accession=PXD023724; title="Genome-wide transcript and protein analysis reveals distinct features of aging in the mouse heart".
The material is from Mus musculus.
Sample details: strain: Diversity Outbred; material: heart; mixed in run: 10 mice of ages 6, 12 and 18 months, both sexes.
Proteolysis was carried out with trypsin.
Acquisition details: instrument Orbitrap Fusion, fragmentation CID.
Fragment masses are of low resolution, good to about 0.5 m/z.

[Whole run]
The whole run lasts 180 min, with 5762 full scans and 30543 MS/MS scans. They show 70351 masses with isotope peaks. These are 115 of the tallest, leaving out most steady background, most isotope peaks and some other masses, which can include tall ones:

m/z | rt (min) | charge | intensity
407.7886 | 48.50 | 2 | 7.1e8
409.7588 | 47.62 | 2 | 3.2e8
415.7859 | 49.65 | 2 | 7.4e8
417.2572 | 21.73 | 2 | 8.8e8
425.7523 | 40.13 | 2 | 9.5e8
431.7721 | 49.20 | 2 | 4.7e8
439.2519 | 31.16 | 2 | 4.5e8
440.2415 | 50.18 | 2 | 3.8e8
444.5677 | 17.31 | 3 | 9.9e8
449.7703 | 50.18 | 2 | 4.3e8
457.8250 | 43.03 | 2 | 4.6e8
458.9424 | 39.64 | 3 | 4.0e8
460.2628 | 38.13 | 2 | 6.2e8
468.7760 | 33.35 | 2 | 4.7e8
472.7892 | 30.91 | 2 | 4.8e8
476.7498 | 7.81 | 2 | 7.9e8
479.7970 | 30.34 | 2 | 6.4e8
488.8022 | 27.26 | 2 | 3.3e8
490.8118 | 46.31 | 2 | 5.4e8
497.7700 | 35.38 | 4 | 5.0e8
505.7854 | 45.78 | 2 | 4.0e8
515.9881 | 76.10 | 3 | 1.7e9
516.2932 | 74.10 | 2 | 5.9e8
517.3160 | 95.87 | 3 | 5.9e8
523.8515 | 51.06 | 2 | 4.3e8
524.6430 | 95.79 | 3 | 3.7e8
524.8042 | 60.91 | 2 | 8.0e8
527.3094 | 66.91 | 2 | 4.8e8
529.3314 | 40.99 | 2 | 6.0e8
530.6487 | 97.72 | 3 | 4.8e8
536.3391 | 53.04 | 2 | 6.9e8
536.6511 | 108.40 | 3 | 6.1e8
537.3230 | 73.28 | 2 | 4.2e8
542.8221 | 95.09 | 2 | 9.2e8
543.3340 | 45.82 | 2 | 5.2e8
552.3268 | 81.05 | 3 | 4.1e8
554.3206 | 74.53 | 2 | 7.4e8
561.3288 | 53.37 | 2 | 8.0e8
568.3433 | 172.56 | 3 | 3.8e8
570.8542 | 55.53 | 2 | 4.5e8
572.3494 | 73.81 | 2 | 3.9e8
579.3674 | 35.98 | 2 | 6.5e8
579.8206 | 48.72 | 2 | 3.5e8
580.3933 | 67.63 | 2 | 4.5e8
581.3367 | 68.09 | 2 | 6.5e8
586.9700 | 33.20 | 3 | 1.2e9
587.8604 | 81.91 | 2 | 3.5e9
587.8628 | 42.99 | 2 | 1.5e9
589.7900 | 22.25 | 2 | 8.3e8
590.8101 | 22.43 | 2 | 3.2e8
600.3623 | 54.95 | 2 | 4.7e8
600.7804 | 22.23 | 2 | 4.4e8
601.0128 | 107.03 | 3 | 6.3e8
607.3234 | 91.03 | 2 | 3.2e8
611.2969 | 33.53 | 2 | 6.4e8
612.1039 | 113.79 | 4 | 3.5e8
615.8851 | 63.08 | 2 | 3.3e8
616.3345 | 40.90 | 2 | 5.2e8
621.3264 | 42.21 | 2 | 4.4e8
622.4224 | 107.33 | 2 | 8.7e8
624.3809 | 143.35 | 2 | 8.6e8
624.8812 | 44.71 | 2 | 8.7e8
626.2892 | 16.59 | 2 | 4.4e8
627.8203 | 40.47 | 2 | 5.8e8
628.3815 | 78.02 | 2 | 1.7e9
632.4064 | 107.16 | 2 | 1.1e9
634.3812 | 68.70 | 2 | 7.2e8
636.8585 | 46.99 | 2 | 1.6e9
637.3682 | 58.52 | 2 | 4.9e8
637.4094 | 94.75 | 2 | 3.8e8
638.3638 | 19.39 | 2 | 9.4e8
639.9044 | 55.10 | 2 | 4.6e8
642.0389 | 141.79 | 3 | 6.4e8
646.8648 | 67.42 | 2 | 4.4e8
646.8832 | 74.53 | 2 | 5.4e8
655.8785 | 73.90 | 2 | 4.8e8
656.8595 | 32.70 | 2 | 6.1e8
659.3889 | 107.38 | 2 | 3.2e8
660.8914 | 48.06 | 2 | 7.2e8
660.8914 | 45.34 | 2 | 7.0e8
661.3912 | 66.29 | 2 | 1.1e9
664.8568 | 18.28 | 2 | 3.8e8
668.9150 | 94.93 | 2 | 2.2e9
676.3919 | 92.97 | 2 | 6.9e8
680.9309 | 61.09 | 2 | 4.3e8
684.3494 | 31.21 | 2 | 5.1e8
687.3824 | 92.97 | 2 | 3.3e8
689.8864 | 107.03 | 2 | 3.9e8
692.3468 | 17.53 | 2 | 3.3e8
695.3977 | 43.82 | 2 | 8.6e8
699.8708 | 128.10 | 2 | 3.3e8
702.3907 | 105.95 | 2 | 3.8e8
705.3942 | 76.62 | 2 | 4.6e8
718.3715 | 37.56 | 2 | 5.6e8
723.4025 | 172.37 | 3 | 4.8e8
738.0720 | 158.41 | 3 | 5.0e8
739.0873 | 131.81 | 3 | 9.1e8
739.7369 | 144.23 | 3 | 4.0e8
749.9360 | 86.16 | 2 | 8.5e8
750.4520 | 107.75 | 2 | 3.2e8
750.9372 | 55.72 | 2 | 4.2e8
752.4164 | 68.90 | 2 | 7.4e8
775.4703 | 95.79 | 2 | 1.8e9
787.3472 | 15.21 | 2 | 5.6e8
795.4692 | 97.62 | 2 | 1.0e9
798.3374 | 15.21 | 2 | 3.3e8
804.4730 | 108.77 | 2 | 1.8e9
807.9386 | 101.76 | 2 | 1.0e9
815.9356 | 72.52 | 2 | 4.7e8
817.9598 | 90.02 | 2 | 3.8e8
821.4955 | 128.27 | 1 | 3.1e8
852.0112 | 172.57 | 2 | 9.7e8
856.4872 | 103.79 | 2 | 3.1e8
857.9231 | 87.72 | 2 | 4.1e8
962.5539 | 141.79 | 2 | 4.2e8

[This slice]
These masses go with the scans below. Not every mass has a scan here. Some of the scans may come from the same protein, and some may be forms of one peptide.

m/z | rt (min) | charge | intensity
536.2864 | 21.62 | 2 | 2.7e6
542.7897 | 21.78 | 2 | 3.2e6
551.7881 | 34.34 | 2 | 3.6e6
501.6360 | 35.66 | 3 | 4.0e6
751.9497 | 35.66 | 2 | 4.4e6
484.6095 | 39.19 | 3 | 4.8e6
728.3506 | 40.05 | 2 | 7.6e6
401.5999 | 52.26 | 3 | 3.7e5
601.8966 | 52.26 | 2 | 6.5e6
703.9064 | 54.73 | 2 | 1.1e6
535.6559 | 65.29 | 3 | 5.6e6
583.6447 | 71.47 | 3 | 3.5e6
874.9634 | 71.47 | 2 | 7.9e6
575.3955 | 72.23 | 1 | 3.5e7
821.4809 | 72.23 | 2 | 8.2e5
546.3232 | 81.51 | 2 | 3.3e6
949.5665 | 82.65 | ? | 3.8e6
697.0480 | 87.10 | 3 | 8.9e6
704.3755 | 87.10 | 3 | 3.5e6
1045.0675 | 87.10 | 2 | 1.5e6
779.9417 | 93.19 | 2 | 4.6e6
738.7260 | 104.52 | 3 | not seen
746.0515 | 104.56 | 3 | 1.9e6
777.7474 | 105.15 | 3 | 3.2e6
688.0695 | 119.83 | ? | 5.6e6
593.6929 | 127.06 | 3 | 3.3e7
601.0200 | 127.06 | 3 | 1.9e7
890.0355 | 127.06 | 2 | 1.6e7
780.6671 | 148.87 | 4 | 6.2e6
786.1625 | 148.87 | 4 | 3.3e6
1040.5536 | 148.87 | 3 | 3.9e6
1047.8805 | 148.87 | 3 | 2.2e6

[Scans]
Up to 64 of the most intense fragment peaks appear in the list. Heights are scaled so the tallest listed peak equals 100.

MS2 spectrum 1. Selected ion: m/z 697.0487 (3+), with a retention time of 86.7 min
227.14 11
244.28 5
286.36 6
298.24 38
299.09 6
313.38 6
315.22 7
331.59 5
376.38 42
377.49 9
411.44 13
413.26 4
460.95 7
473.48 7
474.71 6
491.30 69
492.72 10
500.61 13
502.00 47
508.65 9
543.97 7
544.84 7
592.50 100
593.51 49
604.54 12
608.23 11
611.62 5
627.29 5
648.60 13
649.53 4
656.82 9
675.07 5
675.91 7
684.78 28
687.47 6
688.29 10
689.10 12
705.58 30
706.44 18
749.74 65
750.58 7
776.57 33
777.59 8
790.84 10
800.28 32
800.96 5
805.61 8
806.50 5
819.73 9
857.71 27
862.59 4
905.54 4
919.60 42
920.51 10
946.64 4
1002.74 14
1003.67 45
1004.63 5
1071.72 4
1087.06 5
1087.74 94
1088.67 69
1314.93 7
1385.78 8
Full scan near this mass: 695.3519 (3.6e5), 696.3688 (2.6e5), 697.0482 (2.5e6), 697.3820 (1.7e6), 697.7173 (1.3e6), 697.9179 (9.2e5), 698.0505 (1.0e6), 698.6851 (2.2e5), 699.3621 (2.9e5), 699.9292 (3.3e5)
Putative peptide: [+229.1629]-FNISNGGPAPEAITDK[+229.1629]
How sure: secure
Matched peaks:
592.50,y3
1087.74,b9
1088.67,b9 iso1
491.30,y2 or b2
749.74,b13²⁺
593.51,y3 iso1
502.00,y7²⁺
919.60,b7
376.38,y1
776.57,y5
800.28,y14²⁺ or b14²⁺
705.58,y4
857.71,b15²⁺
706.44,y4 iso1
1002.74,y7
648.60,b11-H2O²⁺
604.54,b3
920.51,b7 iso1
508.65,b8²⁺
377.49,y1 iso1
805.61,b5
687.47,y4-H2O
806.50,b5 iso1
905.54,y6
862.59,b6

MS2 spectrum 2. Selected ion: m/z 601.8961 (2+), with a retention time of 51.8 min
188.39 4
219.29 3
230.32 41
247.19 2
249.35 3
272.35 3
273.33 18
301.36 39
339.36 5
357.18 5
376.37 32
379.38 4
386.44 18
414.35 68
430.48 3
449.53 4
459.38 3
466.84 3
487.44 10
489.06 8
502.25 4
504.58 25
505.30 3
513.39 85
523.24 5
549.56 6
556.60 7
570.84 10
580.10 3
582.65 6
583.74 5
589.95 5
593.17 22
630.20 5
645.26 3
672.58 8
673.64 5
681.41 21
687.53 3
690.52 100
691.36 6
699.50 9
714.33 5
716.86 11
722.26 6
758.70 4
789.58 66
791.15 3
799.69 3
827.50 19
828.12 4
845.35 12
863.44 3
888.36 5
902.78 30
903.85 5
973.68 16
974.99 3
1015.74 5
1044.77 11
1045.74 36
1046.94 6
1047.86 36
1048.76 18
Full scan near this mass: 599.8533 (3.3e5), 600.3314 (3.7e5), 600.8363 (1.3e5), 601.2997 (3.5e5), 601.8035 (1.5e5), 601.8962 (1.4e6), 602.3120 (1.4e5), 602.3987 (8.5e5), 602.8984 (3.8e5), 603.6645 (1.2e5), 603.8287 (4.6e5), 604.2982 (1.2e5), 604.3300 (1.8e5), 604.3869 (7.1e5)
Putative peptide: [+229.1629]-ALVSVQK[+229.1629]
How sure: probable
Matched peaks:
690.52,y4
513.39,b3
414.35,b2
789.58,y5
301.36,b1
376.37,y1
902.78,y6
504.58,y2
593.17,precursor-H2O²⁺
681.41,b5-H2O
827.50,b6
386.44,a2 or y5-H2O²⁺
273.33,a1
487.44,y2-NH3
699.50,b5
672.58,y4-H2O
691.36,y4 iso1
903.85,y6 iso1

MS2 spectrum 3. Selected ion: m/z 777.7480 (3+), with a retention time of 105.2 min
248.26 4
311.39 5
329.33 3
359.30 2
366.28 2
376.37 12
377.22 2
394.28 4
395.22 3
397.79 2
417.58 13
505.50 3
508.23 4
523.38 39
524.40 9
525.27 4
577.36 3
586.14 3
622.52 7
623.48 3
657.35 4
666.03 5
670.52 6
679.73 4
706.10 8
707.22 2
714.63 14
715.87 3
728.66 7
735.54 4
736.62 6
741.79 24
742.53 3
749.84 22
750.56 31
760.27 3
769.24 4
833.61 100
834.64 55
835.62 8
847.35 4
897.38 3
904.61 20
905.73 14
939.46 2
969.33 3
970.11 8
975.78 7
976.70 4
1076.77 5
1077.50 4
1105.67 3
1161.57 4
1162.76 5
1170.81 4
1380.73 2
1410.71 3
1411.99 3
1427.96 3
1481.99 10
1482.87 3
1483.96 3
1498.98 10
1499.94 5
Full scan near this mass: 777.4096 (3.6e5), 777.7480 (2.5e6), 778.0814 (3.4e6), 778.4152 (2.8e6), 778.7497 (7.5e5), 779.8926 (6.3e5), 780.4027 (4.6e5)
Putative peptide: unassigned

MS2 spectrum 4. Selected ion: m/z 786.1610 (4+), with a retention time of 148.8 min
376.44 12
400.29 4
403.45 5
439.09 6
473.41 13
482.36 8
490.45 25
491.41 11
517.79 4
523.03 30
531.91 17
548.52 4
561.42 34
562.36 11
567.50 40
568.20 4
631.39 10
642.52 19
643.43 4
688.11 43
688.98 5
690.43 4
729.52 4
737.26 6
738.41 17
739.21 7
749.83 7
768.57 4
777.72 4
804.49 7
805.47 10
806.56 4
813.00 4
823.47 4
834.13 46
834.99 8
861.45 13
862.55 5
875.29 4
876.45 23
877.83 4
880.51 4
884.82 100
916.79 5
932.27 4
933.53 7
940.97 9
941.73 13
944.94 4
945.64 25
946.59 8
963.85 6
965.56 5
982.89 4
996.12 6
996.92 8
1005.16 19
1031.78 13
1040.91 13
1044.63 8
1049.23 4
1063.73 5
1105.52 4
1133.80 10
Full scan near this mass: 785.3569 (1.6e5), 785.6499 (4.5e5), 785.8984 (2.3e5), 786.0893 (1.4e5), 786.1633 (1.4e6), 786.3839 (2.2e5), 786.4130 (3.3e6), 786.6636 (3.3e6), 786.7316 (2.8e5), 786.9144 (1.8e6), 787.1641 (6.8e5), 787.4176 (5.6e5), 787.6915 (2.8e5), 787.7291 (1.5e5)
Putative peptide: [+229.1629]-AVEIYASVAQLTPVDSEALENEANK[+229.1629] and a sodium ion in place of a proton (+21.982 Da), position not fixed by the fragments
How sure: probable
Matched peaks:
884.82,y14²⁺
834.13,y13²⁺
688.11,b11²⁺
567.50,b9²⁺
561.42,y3
490.45,y2
945.64,b7-H2O
876.45,b6
1005.16,y16²⁺
642.52,b4
738.41,b12²⁺
1040.91,y17²⁺
473.41,y2-NH3
1031.78,y17-H2O²⁺
376.44,y1
491.41,y2 iso1
562.36,y3 iso1
805.47,b5
1133.80,b9 or y19²⁺
940.97,y15²⁺
946.59,b7-H2O iso1
933.53,y6
804.49,y5
806.56,b5 iso1
643.43,b4 iso1
690.43,y4
400.29,b2

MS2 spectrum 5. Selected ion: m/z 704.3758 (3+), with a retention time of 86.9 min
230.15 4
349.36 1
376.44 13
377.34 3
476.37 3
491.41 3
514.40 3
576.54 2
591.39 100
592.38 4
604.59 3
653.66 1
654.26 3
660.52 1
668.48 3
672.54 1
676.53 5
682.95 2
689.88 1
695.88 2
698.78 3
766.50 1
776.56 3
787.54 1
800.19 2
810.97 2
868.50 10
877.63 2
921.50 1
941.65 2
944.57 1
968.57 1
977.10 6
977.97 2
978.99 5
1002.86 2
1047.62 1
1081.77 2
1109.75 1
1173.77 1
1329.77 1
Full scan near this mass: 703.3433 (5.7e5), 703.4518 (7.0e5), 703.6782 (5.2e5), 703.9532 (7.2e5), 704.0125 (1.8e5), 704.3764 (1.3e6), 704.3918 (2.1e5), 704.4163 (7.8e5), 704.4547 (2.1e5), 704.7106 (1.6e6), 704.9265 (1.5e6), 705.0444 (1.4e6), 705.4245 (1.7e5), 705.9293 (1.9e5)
Putative peptide: unassigned

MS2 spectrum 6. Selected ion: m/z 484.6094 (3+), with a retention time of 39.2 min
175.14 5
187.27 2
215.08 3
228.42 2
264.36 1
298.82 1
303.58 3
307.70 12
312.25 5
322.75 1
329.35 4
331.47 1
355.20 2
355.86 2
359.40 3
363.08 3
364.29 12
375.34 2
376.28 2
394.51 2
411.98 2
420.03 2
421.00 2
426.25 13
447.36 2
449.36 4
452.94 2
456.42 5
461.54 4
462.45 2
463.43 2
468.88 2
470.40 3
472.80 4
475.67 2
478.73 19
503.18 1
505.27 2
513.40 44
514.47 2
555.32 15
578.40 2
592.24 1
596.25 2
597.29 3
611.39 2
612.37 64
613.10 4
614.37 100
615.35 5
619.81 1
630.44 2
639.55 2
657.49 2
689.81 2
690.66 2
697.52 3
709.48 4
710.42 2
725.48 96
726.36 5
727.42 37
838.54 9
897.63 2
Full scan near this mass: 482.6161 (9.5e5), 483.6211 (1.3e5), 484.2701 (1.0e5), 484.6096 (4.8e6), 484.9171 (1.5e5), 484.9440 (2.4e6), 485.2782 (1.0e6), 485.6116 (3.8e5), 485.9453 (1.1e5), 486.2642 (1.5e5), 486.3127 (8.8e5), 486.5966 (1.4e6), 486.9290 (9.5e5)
Putative peptide: [+229.1629]-EPVGILTSNHR
How sure: secure
Matched peaks:
614.37,y5
725.48,b5
612.37,b4
513.40,y4
727.42,y6
478.73,precursor-H2O³⁺
555.32,b3
426.25,y3
364.29,y6²⁺
307.70,y5²⁺
838.54,b6
615.35,y5 iso1
726.36,b5 iso1
312.25,y2
456.42,b2
175.14,y1
449.36,y8²⁺
470.40,b7²⁺
597.29,y5-NH3
420.03,b6²⁺
514.47,y4 iso1

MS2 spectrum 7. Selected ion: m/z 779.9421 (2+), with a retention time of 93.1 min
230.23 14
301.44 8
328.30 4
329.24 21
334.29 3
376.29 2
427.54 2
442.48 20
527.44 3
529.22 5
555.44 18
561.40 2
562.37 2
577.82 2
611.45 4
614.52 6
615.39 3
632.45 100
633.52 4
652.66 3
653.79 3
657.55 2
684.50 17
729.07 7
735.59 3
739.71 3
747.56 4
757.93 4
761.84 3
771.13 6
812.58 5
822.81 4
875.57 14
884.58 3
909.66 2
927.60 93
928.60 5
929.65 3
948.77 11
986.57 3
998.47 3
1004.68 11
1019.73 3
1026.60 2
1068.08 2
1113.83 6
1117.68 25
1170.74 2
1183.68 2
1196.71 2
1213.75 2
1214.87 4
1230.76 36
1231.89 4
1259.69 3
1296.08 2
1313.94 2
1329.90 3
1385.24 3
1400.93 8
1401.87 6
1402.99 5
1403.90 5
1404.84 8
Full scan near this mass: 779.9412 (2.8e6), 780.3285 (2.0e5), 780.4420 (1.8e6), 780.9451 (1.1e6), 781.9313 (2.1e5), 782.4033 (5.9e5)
Putative peptide: [+229.1629]-VIIEQDWTVAR
How sure: secure
Matched peaks:
632.45,y5
927.60,b6
1230.76,y10
1117.68,y9
329.24,b1
442.48,b2
555.44,b3
684.50,b4
875.57,y7
1004.68,y8
301.44,a1
614.52,y5-H2O
1113.83,b7
771.13,precursor-H2O²⁺
812.58,b5
928.60,b6 iso1
747.56,y6
1214.87,b8
328.30,y3-NH3
1231.89,y10 iso1
633.52,y5 iso1
527.44,a3
986.57,y8-H2O
1313.94,b9
1213.75,y10-NH3
1196.71,b8-H2O
909.66,b6-H2O

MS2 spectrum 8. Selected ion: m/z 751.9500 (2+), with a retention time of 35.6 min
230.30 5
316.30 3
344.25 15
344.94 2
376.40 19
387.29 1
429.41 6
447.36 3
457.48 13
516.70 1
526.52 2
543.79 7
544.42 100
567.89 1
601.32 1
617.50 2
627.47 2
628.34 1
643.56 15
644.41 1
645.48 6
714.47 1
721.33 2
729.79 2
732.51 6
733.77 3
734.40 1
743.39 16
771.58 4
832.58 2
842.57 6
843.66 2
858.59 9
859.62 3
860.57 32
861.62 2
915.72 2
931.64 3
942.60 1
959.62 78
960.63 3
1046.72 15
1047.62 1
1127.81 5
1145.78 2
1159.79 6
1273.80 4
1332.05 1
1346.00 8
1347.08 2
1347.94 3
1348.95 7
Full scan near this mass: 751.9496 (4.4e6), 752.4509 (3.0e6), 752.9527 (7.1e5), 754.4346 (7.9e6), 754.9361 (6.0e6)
Putative peptide: [+229.1629]-NLSTSQVPAK[+229.1629]
How sure: secure
Matched peaks:
544.42,y3 or b3
959.62,y7
860.57,b6
376.40,y1
743.39,precursor-H2O²⁺
1046.72,y8
344.25,b1
643.56,y4
457.48,b2
858.59,y6
732.51,b5
842.57,b6-H2O
645.48,b4
1159.79,y9
1127.81,b9
771.58,y5
960.63,y7 iso1
931.64,a7
447.36,y2
316.30,a1
859.62,y6 iso1
832.58,a6
627.47,b4-H2O
861.62,b6 iso1
1047.62,y8 iso1
644.41,y4 iso1
714.47,b5-H2O
628.34,b4-H2O iso1

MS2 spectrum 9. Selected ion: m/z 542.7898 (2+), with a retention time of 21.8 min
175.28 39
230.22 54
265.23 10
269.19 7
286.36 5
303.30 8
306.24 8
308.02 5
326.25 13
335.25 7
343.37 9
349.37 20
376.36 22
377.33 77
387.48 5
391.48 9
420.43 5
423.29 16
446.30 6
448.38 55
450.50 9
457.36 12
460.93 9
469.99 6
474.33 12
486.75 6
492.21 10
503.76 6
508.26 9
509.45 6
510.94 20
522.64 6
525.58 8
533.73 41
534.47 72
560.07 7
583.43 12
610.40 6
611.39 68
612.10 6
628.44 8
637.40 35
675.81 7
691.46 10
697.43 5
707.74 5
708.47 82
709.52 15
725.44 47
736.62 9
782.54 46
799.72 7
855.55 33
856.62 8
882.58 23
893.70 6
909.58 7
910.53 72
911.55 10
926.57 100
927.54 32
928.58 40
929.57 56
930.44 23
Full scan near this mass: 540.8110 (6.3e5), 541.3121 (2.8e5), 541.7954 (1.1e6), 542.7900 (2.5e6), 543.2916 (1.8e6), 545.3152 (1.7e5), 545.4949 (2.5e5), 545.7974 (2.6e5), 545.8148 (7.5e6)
Putative peptide: [+229.1629]-FAYNGQR
How sure: secure
Matched peaks:
708.47,y6
377.33,b1
910.53,b6
611.39,b3
448.38,b2
725.44,b4
782.54,b5
533.73,precursor-H2O²⁺
175.28,y1
637.40,y5
882.58,a6
349.37,a1
709.52,y6 iso1
474.33,y4
583.43,a3
457.36,y4-NH3
691.46,y6-NH3
911.55,b6 iso1
303.30,y2
420.43,a2
697.43,a4

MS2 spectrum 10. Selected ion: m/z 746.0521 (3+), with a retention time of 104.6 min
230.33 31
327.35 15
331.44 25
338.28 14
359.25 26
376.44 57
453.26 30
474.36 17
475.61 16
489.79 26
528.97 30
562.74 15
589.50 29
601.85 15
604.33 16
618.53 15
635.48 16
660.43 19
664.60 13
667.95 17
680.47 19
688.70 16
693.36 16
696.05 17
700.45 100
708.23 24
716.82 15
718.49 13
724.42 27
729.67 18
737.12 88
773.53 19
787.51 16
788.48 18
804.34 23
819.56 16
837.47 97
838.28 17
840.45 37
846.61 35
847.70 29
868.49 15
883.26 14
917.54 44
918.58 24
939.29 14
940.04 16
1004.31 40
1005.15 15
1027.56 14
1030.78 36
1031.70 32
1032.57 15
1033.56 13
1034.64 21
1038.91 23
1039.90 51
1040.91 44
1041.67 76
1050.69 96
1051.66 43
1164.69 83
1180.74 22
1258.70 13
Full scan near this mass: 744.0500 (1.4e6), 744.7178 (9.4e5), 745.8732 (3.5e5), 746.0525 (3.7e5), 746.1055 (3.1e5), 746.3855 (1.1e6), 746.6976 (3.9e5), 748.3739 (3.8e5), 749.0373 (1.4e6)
Putative peptide: [+229.1629]-EIYSDTLESTPMLEK[+229.1629] with a sodium ion in place of a proton (+21.982 Da); the site is not settled
How sure: probable
Matched peaks:
700.45,y10²⁺
837.47,b5
376.44,y1
846.61,y5
359.25,b1
1034.64,y7
696.05,b10²⁺
474.36,y6²⁺
838.28,b5 iso1
635.48,b3
819.56,b5-H2O
601.85,b8²⁺
618.53,y3
883.26,y13²⁺

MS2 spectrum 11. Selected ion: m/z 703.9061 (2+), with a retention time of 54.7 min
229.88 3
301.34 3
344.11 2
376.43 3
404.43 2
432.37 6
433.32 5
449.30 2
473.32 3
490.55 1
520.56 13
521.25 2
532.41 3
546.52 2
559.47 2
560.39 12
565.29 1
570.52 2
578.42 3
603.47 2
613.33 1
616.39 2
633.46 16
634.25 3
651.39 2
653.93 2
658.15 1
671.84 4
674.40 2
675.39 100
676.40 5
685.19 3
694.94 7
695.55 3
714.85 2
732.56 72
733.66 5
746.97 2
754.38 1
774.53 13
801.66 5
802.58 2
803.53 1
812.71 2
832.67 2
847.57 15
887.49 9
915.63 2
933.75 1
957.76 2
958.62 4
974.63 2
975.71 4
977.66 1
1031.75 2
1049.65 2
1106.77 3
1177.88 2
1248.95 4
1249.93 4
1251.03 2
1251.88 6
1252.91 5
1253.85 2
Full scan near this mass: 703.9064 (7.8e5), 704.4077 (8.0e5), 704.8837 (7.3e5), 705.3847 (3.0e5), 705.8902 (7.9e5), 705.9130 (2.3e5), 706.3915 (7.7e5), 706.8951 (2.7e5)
Putative peptide: [+229.1629]-AMQN[+0.9840]VLSGK[+229.1629]
How sure: secure
Matched peaks:
675.39,b4
732.56,y5
633.46,y4
847.57,y6
520.56,y3
774.53,b5
560.39,b3
887.49,b6
694.94,precursor-H2O²⁺
432.37,b2
676.40,b4 iso1
733.66,y5 iso1
975.71,y7
958.62,y7-NH3
301.34,b1
532.41,a3
376.43,y1
1106.77,y8
1031.75,b8
404.43,a2
974.63,b7

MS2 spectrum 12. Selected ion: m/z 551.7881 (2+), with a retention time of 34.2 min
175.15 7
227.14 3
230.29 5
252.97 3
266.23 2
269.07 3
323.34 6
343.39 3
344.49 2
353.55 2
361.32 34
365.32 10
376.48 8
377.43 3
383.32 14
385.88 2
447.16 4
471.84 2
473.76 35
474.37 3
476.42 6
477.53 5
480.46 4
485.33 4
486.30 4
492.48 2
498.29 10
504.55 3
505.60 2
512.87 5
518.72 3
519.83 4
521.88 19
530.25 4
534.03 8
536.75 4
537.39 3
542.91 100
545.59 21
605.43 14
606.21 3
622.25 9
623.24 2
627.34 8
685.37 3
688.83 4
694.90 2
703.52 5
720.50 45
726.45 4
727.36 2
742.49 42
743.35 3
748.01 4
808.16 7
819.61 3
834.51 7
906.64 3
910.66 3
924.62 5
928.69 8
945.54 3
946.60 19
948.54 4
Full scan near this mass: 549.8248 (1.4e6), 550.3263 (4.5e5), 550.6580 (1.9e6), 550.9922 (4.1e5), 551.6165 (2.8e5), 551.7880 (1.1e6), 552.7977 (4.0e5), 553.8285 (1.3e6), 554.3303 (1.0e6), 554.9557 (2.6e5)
Putative peptide: [+229.1629]-FVEDVSR with a sodium ion in place of a proton (+21.982 Da); the site is not settled
How sure: probable
Matched peaks:
542.91,precursor-H2O²⁺
742.49,b4
361.32,y3
605.43,b3
498.29,y4
627.34,y5
928.69,b6
175.15,y1
476.42,b2
726.45,y6
743.35,b4 iso1
727.36,y6 iso1

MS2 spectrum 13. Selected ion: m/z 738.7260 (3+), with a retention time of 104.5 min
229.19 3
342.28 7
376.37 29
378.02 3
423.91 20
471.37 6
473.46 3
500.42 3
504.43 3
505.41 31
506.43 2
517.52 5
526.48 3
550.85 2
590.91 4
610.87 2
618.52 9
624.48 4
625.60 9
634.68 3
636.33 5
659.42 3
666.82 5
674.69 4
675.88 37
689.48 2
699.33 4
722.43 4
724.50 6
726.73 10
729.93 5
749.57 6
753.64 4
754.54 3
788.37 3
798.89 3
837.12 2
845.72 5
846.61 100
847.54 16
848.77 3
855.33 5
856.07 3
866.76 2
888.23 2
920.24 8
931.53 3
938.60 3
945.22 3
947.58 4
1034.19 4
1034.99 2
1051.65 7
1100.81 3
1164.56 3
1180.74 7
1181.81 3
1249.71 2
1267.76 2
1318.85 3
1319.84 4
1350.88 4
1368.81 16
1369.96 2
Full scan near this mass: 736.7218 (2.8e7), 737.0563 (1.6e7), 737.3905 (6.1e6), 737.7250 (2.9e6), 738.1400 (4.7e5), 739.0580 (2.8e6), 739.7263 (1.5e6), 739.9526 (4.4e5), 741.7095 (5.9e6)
Against scan 10, this peptide measures about 21.98 Da lighter. The peaks in common include that scan's y1, y3 and y5. Moved by the same mass, divided by the ion's charge: that scan's b8²⁺ to 590.91, y10²⁺ to 689.48.
Putative peptide: [+229.1629]-EIYSDTLESTPMLEK[+229.1629]
How sure: secure
Matched peaks:
846.61,y5
675.88,b10-H2O²⁺
505.41,y2
376.37,y1
423.91,y5²⁺
1368.81,b10
847.54,y5 iso1
618.52,y3
625.60,b9-H2O²⁺
1051.65,b7
1180.74,b8
749.57,y4
724.50,b11-H2O²⁺
590.91,b8²⁺
722.43,b4
947.58,y6
526.48,b7²⁺
938.60,b6
1181.81,b8 iso1
1249.71,b9-H2O
1267.76,b9
1369.96,b10 iso1
689.48,y10²⁺
506.43,y2 iso1

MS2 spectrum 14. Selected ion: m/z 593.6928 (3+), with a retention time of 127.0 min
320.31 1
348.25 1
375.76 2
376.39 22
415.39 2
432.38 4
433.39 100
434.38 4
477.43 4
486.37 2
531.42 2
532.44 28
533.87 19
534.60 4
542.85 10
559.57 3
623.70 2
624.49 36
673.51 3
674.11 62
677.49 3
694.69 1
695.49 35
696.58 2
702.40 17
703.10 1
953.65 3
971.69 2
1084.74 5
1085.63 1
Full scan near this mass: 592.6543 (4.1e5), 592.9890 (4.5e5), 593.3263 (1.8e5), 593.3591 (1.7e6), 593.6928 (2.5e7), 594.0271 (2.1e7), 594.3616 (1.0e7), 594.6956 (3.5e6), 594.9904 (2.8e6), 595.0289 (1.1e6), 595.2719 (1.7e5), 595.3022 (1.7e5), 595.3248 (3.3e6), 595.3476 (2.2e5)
Putative peptide: [+229.1629]-DITPTLTLYVGK[+229.1629]
How sure: secure
Matched peaks:
433.39,y2
674.11,b10²⁺
624.49,b9²⁺
695.49,y4
532.44,y3
376.39,y1
533.87,b8-H2O²⁺
702.40,b11²⁺
542.85,b8²⁺
1084.74,b8
434.38,y2 iso1
477.43,b7-H2O²⁺
953.65,b7-H2O
677.49,y4-H2O
559.57,b3
486.37,b7²⁺
696.58,y4 iso1
971.69,b7
415.39,y2-H2O
531.42,a3
1085.63,b8 iso1

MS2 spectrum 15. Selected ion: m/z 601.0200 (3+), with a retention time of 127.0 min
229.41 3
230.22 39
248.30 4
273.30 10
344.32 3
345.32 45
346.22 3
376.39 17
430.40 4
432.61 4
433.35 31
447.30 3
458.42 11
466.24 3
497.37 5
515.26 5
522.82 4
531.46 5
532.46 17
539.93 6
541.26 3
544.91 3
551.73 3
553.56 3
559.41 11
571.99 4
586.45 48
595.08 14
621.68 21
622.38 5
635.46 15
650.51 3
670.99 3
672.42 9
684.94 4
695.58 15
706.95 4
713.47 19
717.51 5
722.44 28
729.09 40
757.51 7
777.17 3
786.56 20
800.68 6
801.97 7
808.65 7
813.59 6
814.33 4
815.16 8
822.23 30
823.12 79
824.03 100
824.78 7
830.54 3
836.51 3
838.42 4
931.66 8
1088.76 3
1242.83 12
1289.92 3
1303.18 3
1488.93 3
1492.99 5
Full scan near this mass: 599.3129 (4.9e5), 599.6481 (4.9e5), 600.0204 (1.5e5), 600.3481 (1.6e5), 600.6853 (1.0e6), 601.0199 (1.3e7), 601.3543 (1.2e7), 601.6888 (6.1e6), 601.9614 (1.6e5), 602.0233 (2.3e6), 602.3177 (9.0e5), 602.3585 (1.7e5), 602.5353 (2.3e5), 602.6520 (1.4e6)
Putative peptide: unassigned

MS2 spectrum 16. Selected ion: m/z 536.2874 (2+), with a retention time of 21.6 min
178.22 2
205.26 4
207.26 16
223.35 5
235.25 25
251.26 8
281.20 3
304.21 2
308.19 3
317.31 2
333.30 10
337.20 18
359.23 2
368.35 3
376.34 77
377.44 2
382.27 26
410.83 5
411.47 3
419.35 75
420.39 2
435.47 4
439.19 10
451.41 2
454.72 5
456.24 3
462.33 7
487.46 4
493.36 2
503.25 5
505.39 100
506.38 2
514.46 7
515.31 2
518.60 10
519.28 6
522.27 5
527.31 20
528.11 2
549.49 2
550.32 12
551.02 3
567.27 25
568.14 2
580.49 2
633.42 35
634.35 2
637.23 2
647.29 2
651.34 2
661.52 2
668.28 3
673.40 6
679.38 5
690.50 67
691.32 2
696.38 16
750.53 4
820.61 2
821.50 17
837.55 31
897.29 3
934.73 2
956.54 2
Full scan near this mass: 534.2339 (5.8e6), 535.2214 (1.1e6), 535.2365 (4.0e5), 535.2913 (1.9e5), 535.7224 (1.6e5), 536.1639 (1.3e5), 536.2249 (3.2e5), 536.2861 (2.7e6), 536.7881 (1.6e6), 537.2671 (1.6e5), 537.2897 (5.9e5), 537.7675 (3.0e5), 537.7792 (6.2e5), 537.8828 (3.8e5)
Putative peptide: YAFGQEK[+229.1629]
How sure: secure
Matched peaks:
505.39,y2
376.34,y1
419.35,y5²⁺
690.50,y4
633.42,y3
837.55,y5
382.27,b3
567.27,b5
235.25,b2
527.31,precursor-H2O²⁺
696.38,b6
207.26,a2
550.32,b5-NH3
439.19,b4
673.40,y4-NH3
679.38,b6-NH3
487.46,y2-H2O
568.14,b5 iso1
506.38,y2 iso1
377.44,y1 iso1
634.35,y3 iso1
691.32,y4 iso1

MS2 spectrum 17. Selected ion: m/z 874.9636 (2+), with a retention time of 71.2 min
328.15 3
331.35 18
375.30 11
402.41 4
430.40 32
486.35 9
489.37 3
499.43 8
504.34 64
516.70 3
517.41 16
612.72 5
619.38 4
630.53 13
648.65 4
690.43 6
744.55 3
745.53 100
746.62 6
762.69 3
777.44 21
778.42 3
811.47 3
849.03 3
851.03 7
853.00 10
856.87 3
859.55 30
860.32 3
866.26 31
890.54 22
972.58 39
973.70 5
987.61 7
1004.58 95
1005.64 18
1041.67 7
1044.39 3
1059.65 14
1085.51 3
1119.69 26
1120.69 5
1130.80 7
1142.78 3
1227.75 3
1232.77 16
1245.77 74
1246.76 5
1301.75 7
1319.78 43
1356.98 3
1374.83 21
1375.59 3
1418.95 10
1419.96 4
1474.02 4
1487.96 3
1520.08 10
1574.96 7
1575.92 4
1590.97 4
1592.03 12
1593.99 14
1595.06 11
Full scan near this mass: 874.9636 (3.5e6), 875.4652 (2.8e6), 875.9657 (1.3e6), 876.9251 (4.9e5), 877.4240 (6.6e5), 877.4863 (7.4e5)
Putative peptide: [+229.1629]-TVSLN[+0.9840]NLSADEVTR
How sure: probable
Other contenders: [+229.1629]-TVSLNN[+0.9840]LSADEVTR - outside chance
These differ only in where the modification sits.
Matched peaks for the leading candidate:
745.53,b5
1004.58,y9
1245.77,b10
504.34,y4
1319.78,y12
972.58,b7
430.40,b2
866.26,precursor-H2O²⁺
859.55,b6
1119.69,y10
890.54,y8
1374.83,b11
777.44,y7
1005.64,y9 iso1
331.35,b1
1232.77,y11
517.41,b3
1059.65,b8
630.53,b4
375.30,y3
1418.95,y13
486.35,y4-H2O
499.43,b3-H2O
1130.80,b9
1574.96,b13
1041.67,b8-H2O
1301.75,y12-H2O
987.61,y9-NH3
746.62,b5 iso1
690.43,y6
1120.69,y10 iso1
973.70,b7 iso1
1246.76,b10 iso1
619.38,y5
402.41,a2
1575.92,b13 iso1
1419.96,y13 iso1
778.42,y7 iso1
1227.75,b10-H2O
489.37,a3

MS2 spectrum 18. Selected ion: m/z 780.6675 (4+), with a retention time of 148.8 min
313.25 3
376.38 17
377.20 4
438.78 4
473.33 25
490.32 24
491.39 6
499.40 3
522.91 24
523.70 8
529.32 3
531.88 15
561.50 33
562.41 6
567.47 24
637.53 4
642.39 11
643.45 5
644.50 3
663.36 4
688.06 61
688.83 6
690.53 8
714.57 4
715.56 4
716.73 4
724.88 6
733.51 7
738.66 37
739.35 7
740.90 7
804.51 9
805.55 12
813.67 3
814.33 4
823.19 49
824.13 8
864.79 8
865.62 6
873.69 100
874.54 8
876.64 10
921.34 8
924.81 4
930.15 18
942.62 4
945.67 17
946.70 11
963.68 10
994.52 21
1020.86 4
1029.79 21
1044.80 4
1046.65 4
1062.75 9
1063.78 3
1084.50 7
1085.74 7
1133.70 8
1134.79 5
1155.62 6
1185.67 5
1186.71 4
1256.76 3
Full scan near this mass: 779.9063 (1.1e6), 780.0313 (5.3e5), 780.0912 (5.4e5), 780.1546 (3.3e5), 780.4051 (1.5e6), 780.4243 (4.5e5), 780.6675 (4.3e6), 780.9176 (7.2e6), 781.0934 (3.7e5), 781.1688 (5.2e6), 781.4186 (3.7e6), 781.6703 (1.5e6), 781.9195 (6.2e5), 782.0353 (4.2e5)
Relative to scan 4, this peptide measures about 21.97 Da lighter. Shared peaks include scan 4's b9²⁺, b11²⁺, b12²⁺, y1, y2, y3, y4 and y5. Shifted by that mass, divided by the ion's charge: that scan's y13²⁺ to 823.19, y14²⁺ to 873.69, y15²⁺ to 930.15, y17²⁺ to 1029.79.
Putative peptide: [+229.1629]-AVEIYASVAQLTPVDSEALENEANK[+229.1629]
How sure: secure
Matched peaks:
873.69,y14²⁺
688.06,b11²⁺
823.19,y13²⁺
738.66,b12²⁺
561.50,y3
473.33,y2-NH3 or b7-H2O²⁺
567.47,b9²⁺
490.32,y2
1029.79,y17²⁺
930.15,y15²⁺
376.38,y1
945.67,b7-H2O
531.88,b8²⁺
805.55,b5
946.70,b7-H2O iso1
642.39,b4
876.64,b6
963.68,b7
804.51,y5
1062.75,b8
1133.70,b9
690.53,y4
491.39,y2 iso1
562.41,y3 iso1
1134.79,b9 iso1
643.45,b4 iso1
377.20,y1 iso1
1046.65,y7
1063.78,b8 iso1
529.32,b3

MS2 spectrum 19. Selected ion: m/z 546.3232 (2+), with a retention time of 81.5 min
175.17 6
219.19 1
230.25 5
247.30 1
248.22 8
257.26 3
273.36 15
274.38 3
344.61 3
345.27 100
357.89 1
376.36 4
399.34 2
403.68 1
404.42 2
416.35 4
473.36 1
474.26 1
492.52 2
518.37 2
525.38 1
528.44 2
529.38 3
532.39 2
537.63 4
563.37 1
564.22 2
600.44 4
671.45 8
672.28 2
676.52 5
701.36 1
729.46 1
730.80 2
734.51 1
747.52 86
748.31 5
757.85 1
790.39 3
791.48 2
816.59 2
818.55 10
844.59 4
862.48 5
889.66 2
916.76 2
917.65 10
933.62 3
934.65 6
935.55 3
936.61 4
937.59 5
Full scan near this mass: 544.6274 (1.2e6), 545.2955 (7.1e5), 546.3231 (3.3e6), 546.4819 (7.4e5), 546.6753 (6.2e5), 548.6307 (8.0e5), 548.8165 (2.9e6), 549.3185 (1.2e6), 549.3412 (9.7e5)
Putative peptide: [+229.1629]-DALAFAVR
How sure: secure
Matched peaks:
345.27,y3 or b1
747.52,y7
273.36,y5-H2O²⁺
818.55,b6
917.65,b7
175.17,y1
676.52,y6
600.44,b4
537.63,precursor-H2O²⁺
416.35,b2
257.26,y2-NH3
529.38,b3

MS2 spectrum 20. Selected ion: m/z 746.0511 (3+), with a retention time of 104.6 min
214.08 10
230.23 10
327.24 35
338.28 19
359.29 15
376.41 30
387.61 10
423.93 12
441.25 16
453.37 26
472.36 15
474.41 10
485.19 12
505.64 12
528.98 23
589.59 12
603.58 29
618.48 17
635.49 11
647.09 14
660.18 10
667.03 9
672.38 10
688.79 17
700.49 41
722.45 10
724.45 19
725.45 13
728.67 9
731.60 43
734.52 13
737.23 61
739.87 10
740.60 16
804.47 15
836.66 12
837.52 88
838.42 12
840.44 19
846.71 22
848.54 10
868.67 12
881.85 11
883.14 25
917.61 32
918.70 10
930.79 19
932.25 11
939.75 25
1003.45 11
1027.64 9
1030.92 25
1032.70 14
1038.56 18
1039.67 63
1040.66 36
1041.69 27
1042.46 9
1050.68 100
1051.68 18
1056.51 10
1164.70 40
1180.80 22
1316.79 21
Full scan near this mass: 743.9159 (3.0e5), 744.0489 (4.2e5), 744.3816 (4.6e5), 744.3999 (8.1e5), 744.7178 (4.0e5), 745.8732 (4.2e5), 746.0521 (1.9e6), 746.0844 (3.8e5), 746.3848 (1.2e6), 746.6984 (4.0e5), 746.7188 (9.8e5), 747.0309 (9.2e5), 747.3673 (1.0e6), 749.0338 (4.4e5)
Putative peptide: unidentified

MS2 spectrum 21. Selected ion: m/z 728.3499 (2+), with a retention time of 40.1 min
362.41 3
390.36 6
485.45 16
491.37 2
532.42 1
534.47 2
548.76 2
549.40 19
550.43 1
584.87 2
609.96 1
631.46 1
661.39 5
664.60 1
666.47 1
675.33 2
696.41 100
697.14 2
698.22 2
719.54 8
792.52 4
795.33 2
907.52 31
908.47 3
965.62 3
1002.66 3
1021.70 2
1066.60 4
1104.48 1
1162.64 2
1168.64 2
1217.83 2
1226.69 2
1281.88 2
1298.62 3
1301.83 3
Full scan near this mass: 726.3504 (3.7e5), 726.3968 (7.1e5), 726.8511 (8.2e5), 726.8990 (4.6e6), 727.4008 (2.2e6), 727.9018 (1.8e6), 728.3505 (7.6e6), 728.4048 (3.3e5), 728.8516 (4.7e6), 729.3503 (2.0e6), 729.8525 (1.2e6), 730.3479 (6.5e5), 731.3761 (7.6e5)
Putative peptide: [+229.1629]-C[+57.0215]TGLMDNM[+15.9949]LR
How sure: secure
Matched peaks:
907.52,b6
549.40,y4
719.54,precursor-H2O²⁺
390.36,b1
661.39,b4
1066.60,y9
792.52,b5
362.41,a1
965.62,y8
1168.64,b8
491.37,b2
550.43,y4 iso1

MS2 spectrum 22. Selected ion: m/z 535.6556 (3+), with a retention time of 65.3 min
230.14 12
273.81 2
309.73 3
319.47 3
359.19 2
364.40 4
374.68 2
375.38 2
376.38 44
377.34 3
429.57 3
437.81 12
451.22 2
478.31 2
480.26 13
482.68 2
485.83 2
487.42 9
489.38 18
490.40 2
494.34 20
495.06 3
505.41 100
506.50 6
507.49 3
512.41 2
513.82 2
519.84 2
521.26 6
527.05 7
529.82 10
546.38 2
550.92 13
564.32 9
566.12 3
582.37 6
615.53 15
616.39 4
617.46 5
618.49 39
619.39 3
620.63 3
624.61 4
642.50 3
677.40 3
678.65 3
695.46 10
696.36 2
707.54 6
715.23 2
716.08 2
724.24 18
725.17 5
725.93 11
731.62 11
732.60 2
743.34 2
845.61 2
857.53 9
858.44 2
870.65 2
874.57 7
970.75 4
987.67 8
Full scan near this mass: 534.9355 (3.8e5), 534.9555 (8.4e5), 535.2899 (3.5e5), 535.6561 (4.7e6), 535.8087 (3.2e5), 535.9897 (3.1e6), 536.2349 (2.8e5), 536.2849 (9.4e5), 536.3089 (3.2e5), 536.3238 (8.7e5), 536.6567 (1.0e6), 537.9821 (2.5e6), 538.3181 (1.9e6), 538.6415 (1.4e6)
Putative peptide: [+229.1629]-RC[+57.0215]LTNLIEK[+229.1629]
How sure: secure
Matched peaks:
505.41,y2
376.38,y1
618.49,y3
494.34,b6²⁺
615.53,b8²⁺
550.92,b7²⁺
437.81,b5²⁺
731.62,y4
529.82,precursor-H2O³⁺
857.53,b5-NH3
487.42,y2-H2O
987.67,b6
874.57,b5
506.50,y2 iso1
619.39,y3 iso1
642.50,b3-NH3
377.34,y1 iso1
273.81,b2²⁺
858.44,b5-NH3 iso1
845.61,y5
546.38,b2
732.60,y4 iso1

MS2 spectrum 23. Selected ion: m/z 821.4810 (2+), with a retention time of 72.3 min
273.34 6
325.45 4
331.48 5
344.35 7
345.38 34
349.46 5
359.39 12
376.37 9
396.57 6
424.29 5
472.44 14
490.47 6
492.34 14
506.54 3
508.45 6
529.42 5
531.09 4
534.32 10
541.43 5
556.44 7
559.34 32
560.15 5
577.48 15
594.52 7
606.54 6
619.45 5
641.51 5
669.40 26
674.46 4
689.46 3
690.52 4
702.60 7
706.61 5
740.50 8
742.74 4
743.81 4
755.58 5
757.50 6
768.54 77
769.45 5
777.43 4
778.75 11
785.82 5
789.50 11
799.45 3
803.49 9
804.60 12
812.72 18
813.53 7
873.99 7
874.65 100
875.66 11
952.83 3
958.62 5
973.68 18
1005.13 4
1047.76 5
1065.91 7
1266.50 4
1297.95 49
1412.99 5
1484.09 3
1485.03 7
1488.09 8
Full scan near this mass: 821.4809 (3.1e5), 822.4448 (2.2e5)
Putative peptide: [+229.1629]-DPNLVPSISNK[+229.1629]
How sure: secure
Matched peaks:
874.65,y6
768.54,b5
1297.95,y10
345.38,b1
669.40,b4
812.72,precursor-H2O²⁺
973.68,y7
577.48,y3
472.44,y2-H2O
359.39,y1-NH3
875.66,y6 iso1
376.37,y1
740.50,a5
556.44,b3
490.47,y2
641.51,a4
769.45,b5 iso1
1047.76,b8-H2O
424.29,b2-H2O
690.52,y4

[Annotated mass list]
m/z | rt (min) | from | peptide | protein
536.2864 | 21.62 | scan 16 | YAFGQEK[+229.1629] | Ndufa2
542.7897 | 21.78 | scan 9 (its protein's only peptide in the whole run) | [+229.1629]-FAYNGQR | Nt5c3b (rests on one peptide)
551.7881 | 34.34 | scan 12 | [+229.1629]-FVEDVSR with a sodium ion in place of a proton (+21.982 Da); the site is not settled | Col6a2
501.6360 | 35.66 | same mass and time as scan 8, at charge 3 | [+229.1629]-NLSTSQVPAK[+229.1629] | Crat
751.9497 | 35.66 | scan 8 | [+229.1629]-NLSTSQVPAK[+229.1629] | Crat
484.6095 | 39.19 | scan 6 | [+229.1629]-EPVGILTSNHR | Crat
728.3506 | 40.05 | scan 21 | [+229.1629]-C[+57.0215]TGLMDNM[+15.9949]LR | Ndufc2
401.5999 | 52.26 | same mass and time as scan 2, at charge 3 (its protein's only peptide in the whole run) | [+229.1629]-ALVSVQK[+229.1629] | Abcc8 (rests on one peptide)
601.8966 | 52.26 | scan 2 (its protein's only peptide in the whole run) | [+229.1629]-ALVSVQK[+229.1629] | Abcc8 (rests on one peptide)
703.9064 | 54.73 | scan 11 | [+229.1629]-AMQN[+0.9840]VLSGK[+229.1629] | Ndufa2
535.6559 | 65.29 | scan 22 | [+229.1629]-RC[+57.0215]LTNLIEK[+229.1629] | Complement C2 (B8JJN0)
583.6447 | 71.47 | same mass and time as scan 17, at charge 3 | [+229.1629]-TVSLN[+0.9840]NLSADEVTR (site uncertain) | Ndufa2
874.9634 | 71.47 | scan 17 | [+229.1629]-TVSLN[+0.9840]NLSADEVTR (site uncertain) | Ndufa2
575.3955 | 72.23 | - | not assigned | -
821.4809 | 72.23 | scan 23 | [+229.1629]-DPNLVPSISNK[+229.1629] | Cox5b
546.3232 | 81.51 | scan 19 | [+229.1629]-DALAFAVR | Vwf
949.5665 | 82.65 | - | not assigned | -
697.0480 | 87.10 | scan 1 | [+229.1629]-FNISNGGPAPEAITDK[+229.1629] | Pgm1
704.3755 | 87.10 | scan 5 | not assigned | -
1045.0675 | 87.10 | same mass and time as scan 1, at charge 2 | [+229.1629]-FNISNGGPAPEAITDK[+229.1629] | Pgm1
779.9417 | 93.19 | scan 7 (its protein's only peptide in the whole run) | [+229.1629]-VIIEQDWTVAR | Obscn (rests on one peptide)
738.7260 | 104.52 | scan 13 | [+229.1629]-EIYSDTLESTPMLEK[+229.1629] | Inpp5a
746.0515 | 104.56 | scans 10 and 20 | [+229.1629]-EIYSDTLESTPMLEK[+229.1629] and a sodium ion in place of a proton (+21.982 Da), position not fixed by the fragments | Inpp5a
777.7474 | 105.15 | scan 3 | not assigned | -
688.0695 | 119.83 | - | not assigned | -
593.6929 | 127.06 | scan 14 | [+229.1629]-DITPTLTLYVGK[+229.1629] | Hp
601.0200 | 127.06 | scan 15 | not assigned | -
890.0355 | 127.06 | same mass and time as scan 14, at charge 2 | [+229.1629]-DITPTLTLYVGK[+229.1629] | Hp
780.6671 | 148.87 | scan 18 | [+229.1629]-AVEIYASVAQLTPVDSEALENEANK[+229.1629] | Lamc1
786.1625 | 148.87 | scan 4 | [+229.1629]-AVEIYASVAQLTPVDSEALENEANK[+229.1629] plus a sodium ion in place of a proton (+21.982 Da), site not determined | Lamc1
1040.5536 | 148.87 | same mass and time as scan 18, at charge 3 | [+229.1629]-AVEIYASVAQLTPVDSEALENEANK[+229.1629] | Lamc1
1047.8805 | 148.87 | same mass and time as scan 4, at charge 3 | [+229.1629]-AVEIYASVAQLTPVDSEALENEANK[+229.1629] and a sodium ion in place of a proton (+21.982 Da), position not fixed by the fragments | Lamc1

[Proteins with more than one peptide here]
- Scans 6 and 8: 2 peptides of Carnitine O-acetyltransferase (Crat, P47934). These scans cover residues 246-256 and 550-559 of its 626 residues.
- Scans 11, 16 and 17: 3 peptides of NADH dehydrogenase [ubiquinone] 1 alpha subcomplex subunit 2 (Ndufa2, Q9CQ75). These scans cover residues 69-98 of its 99 residues.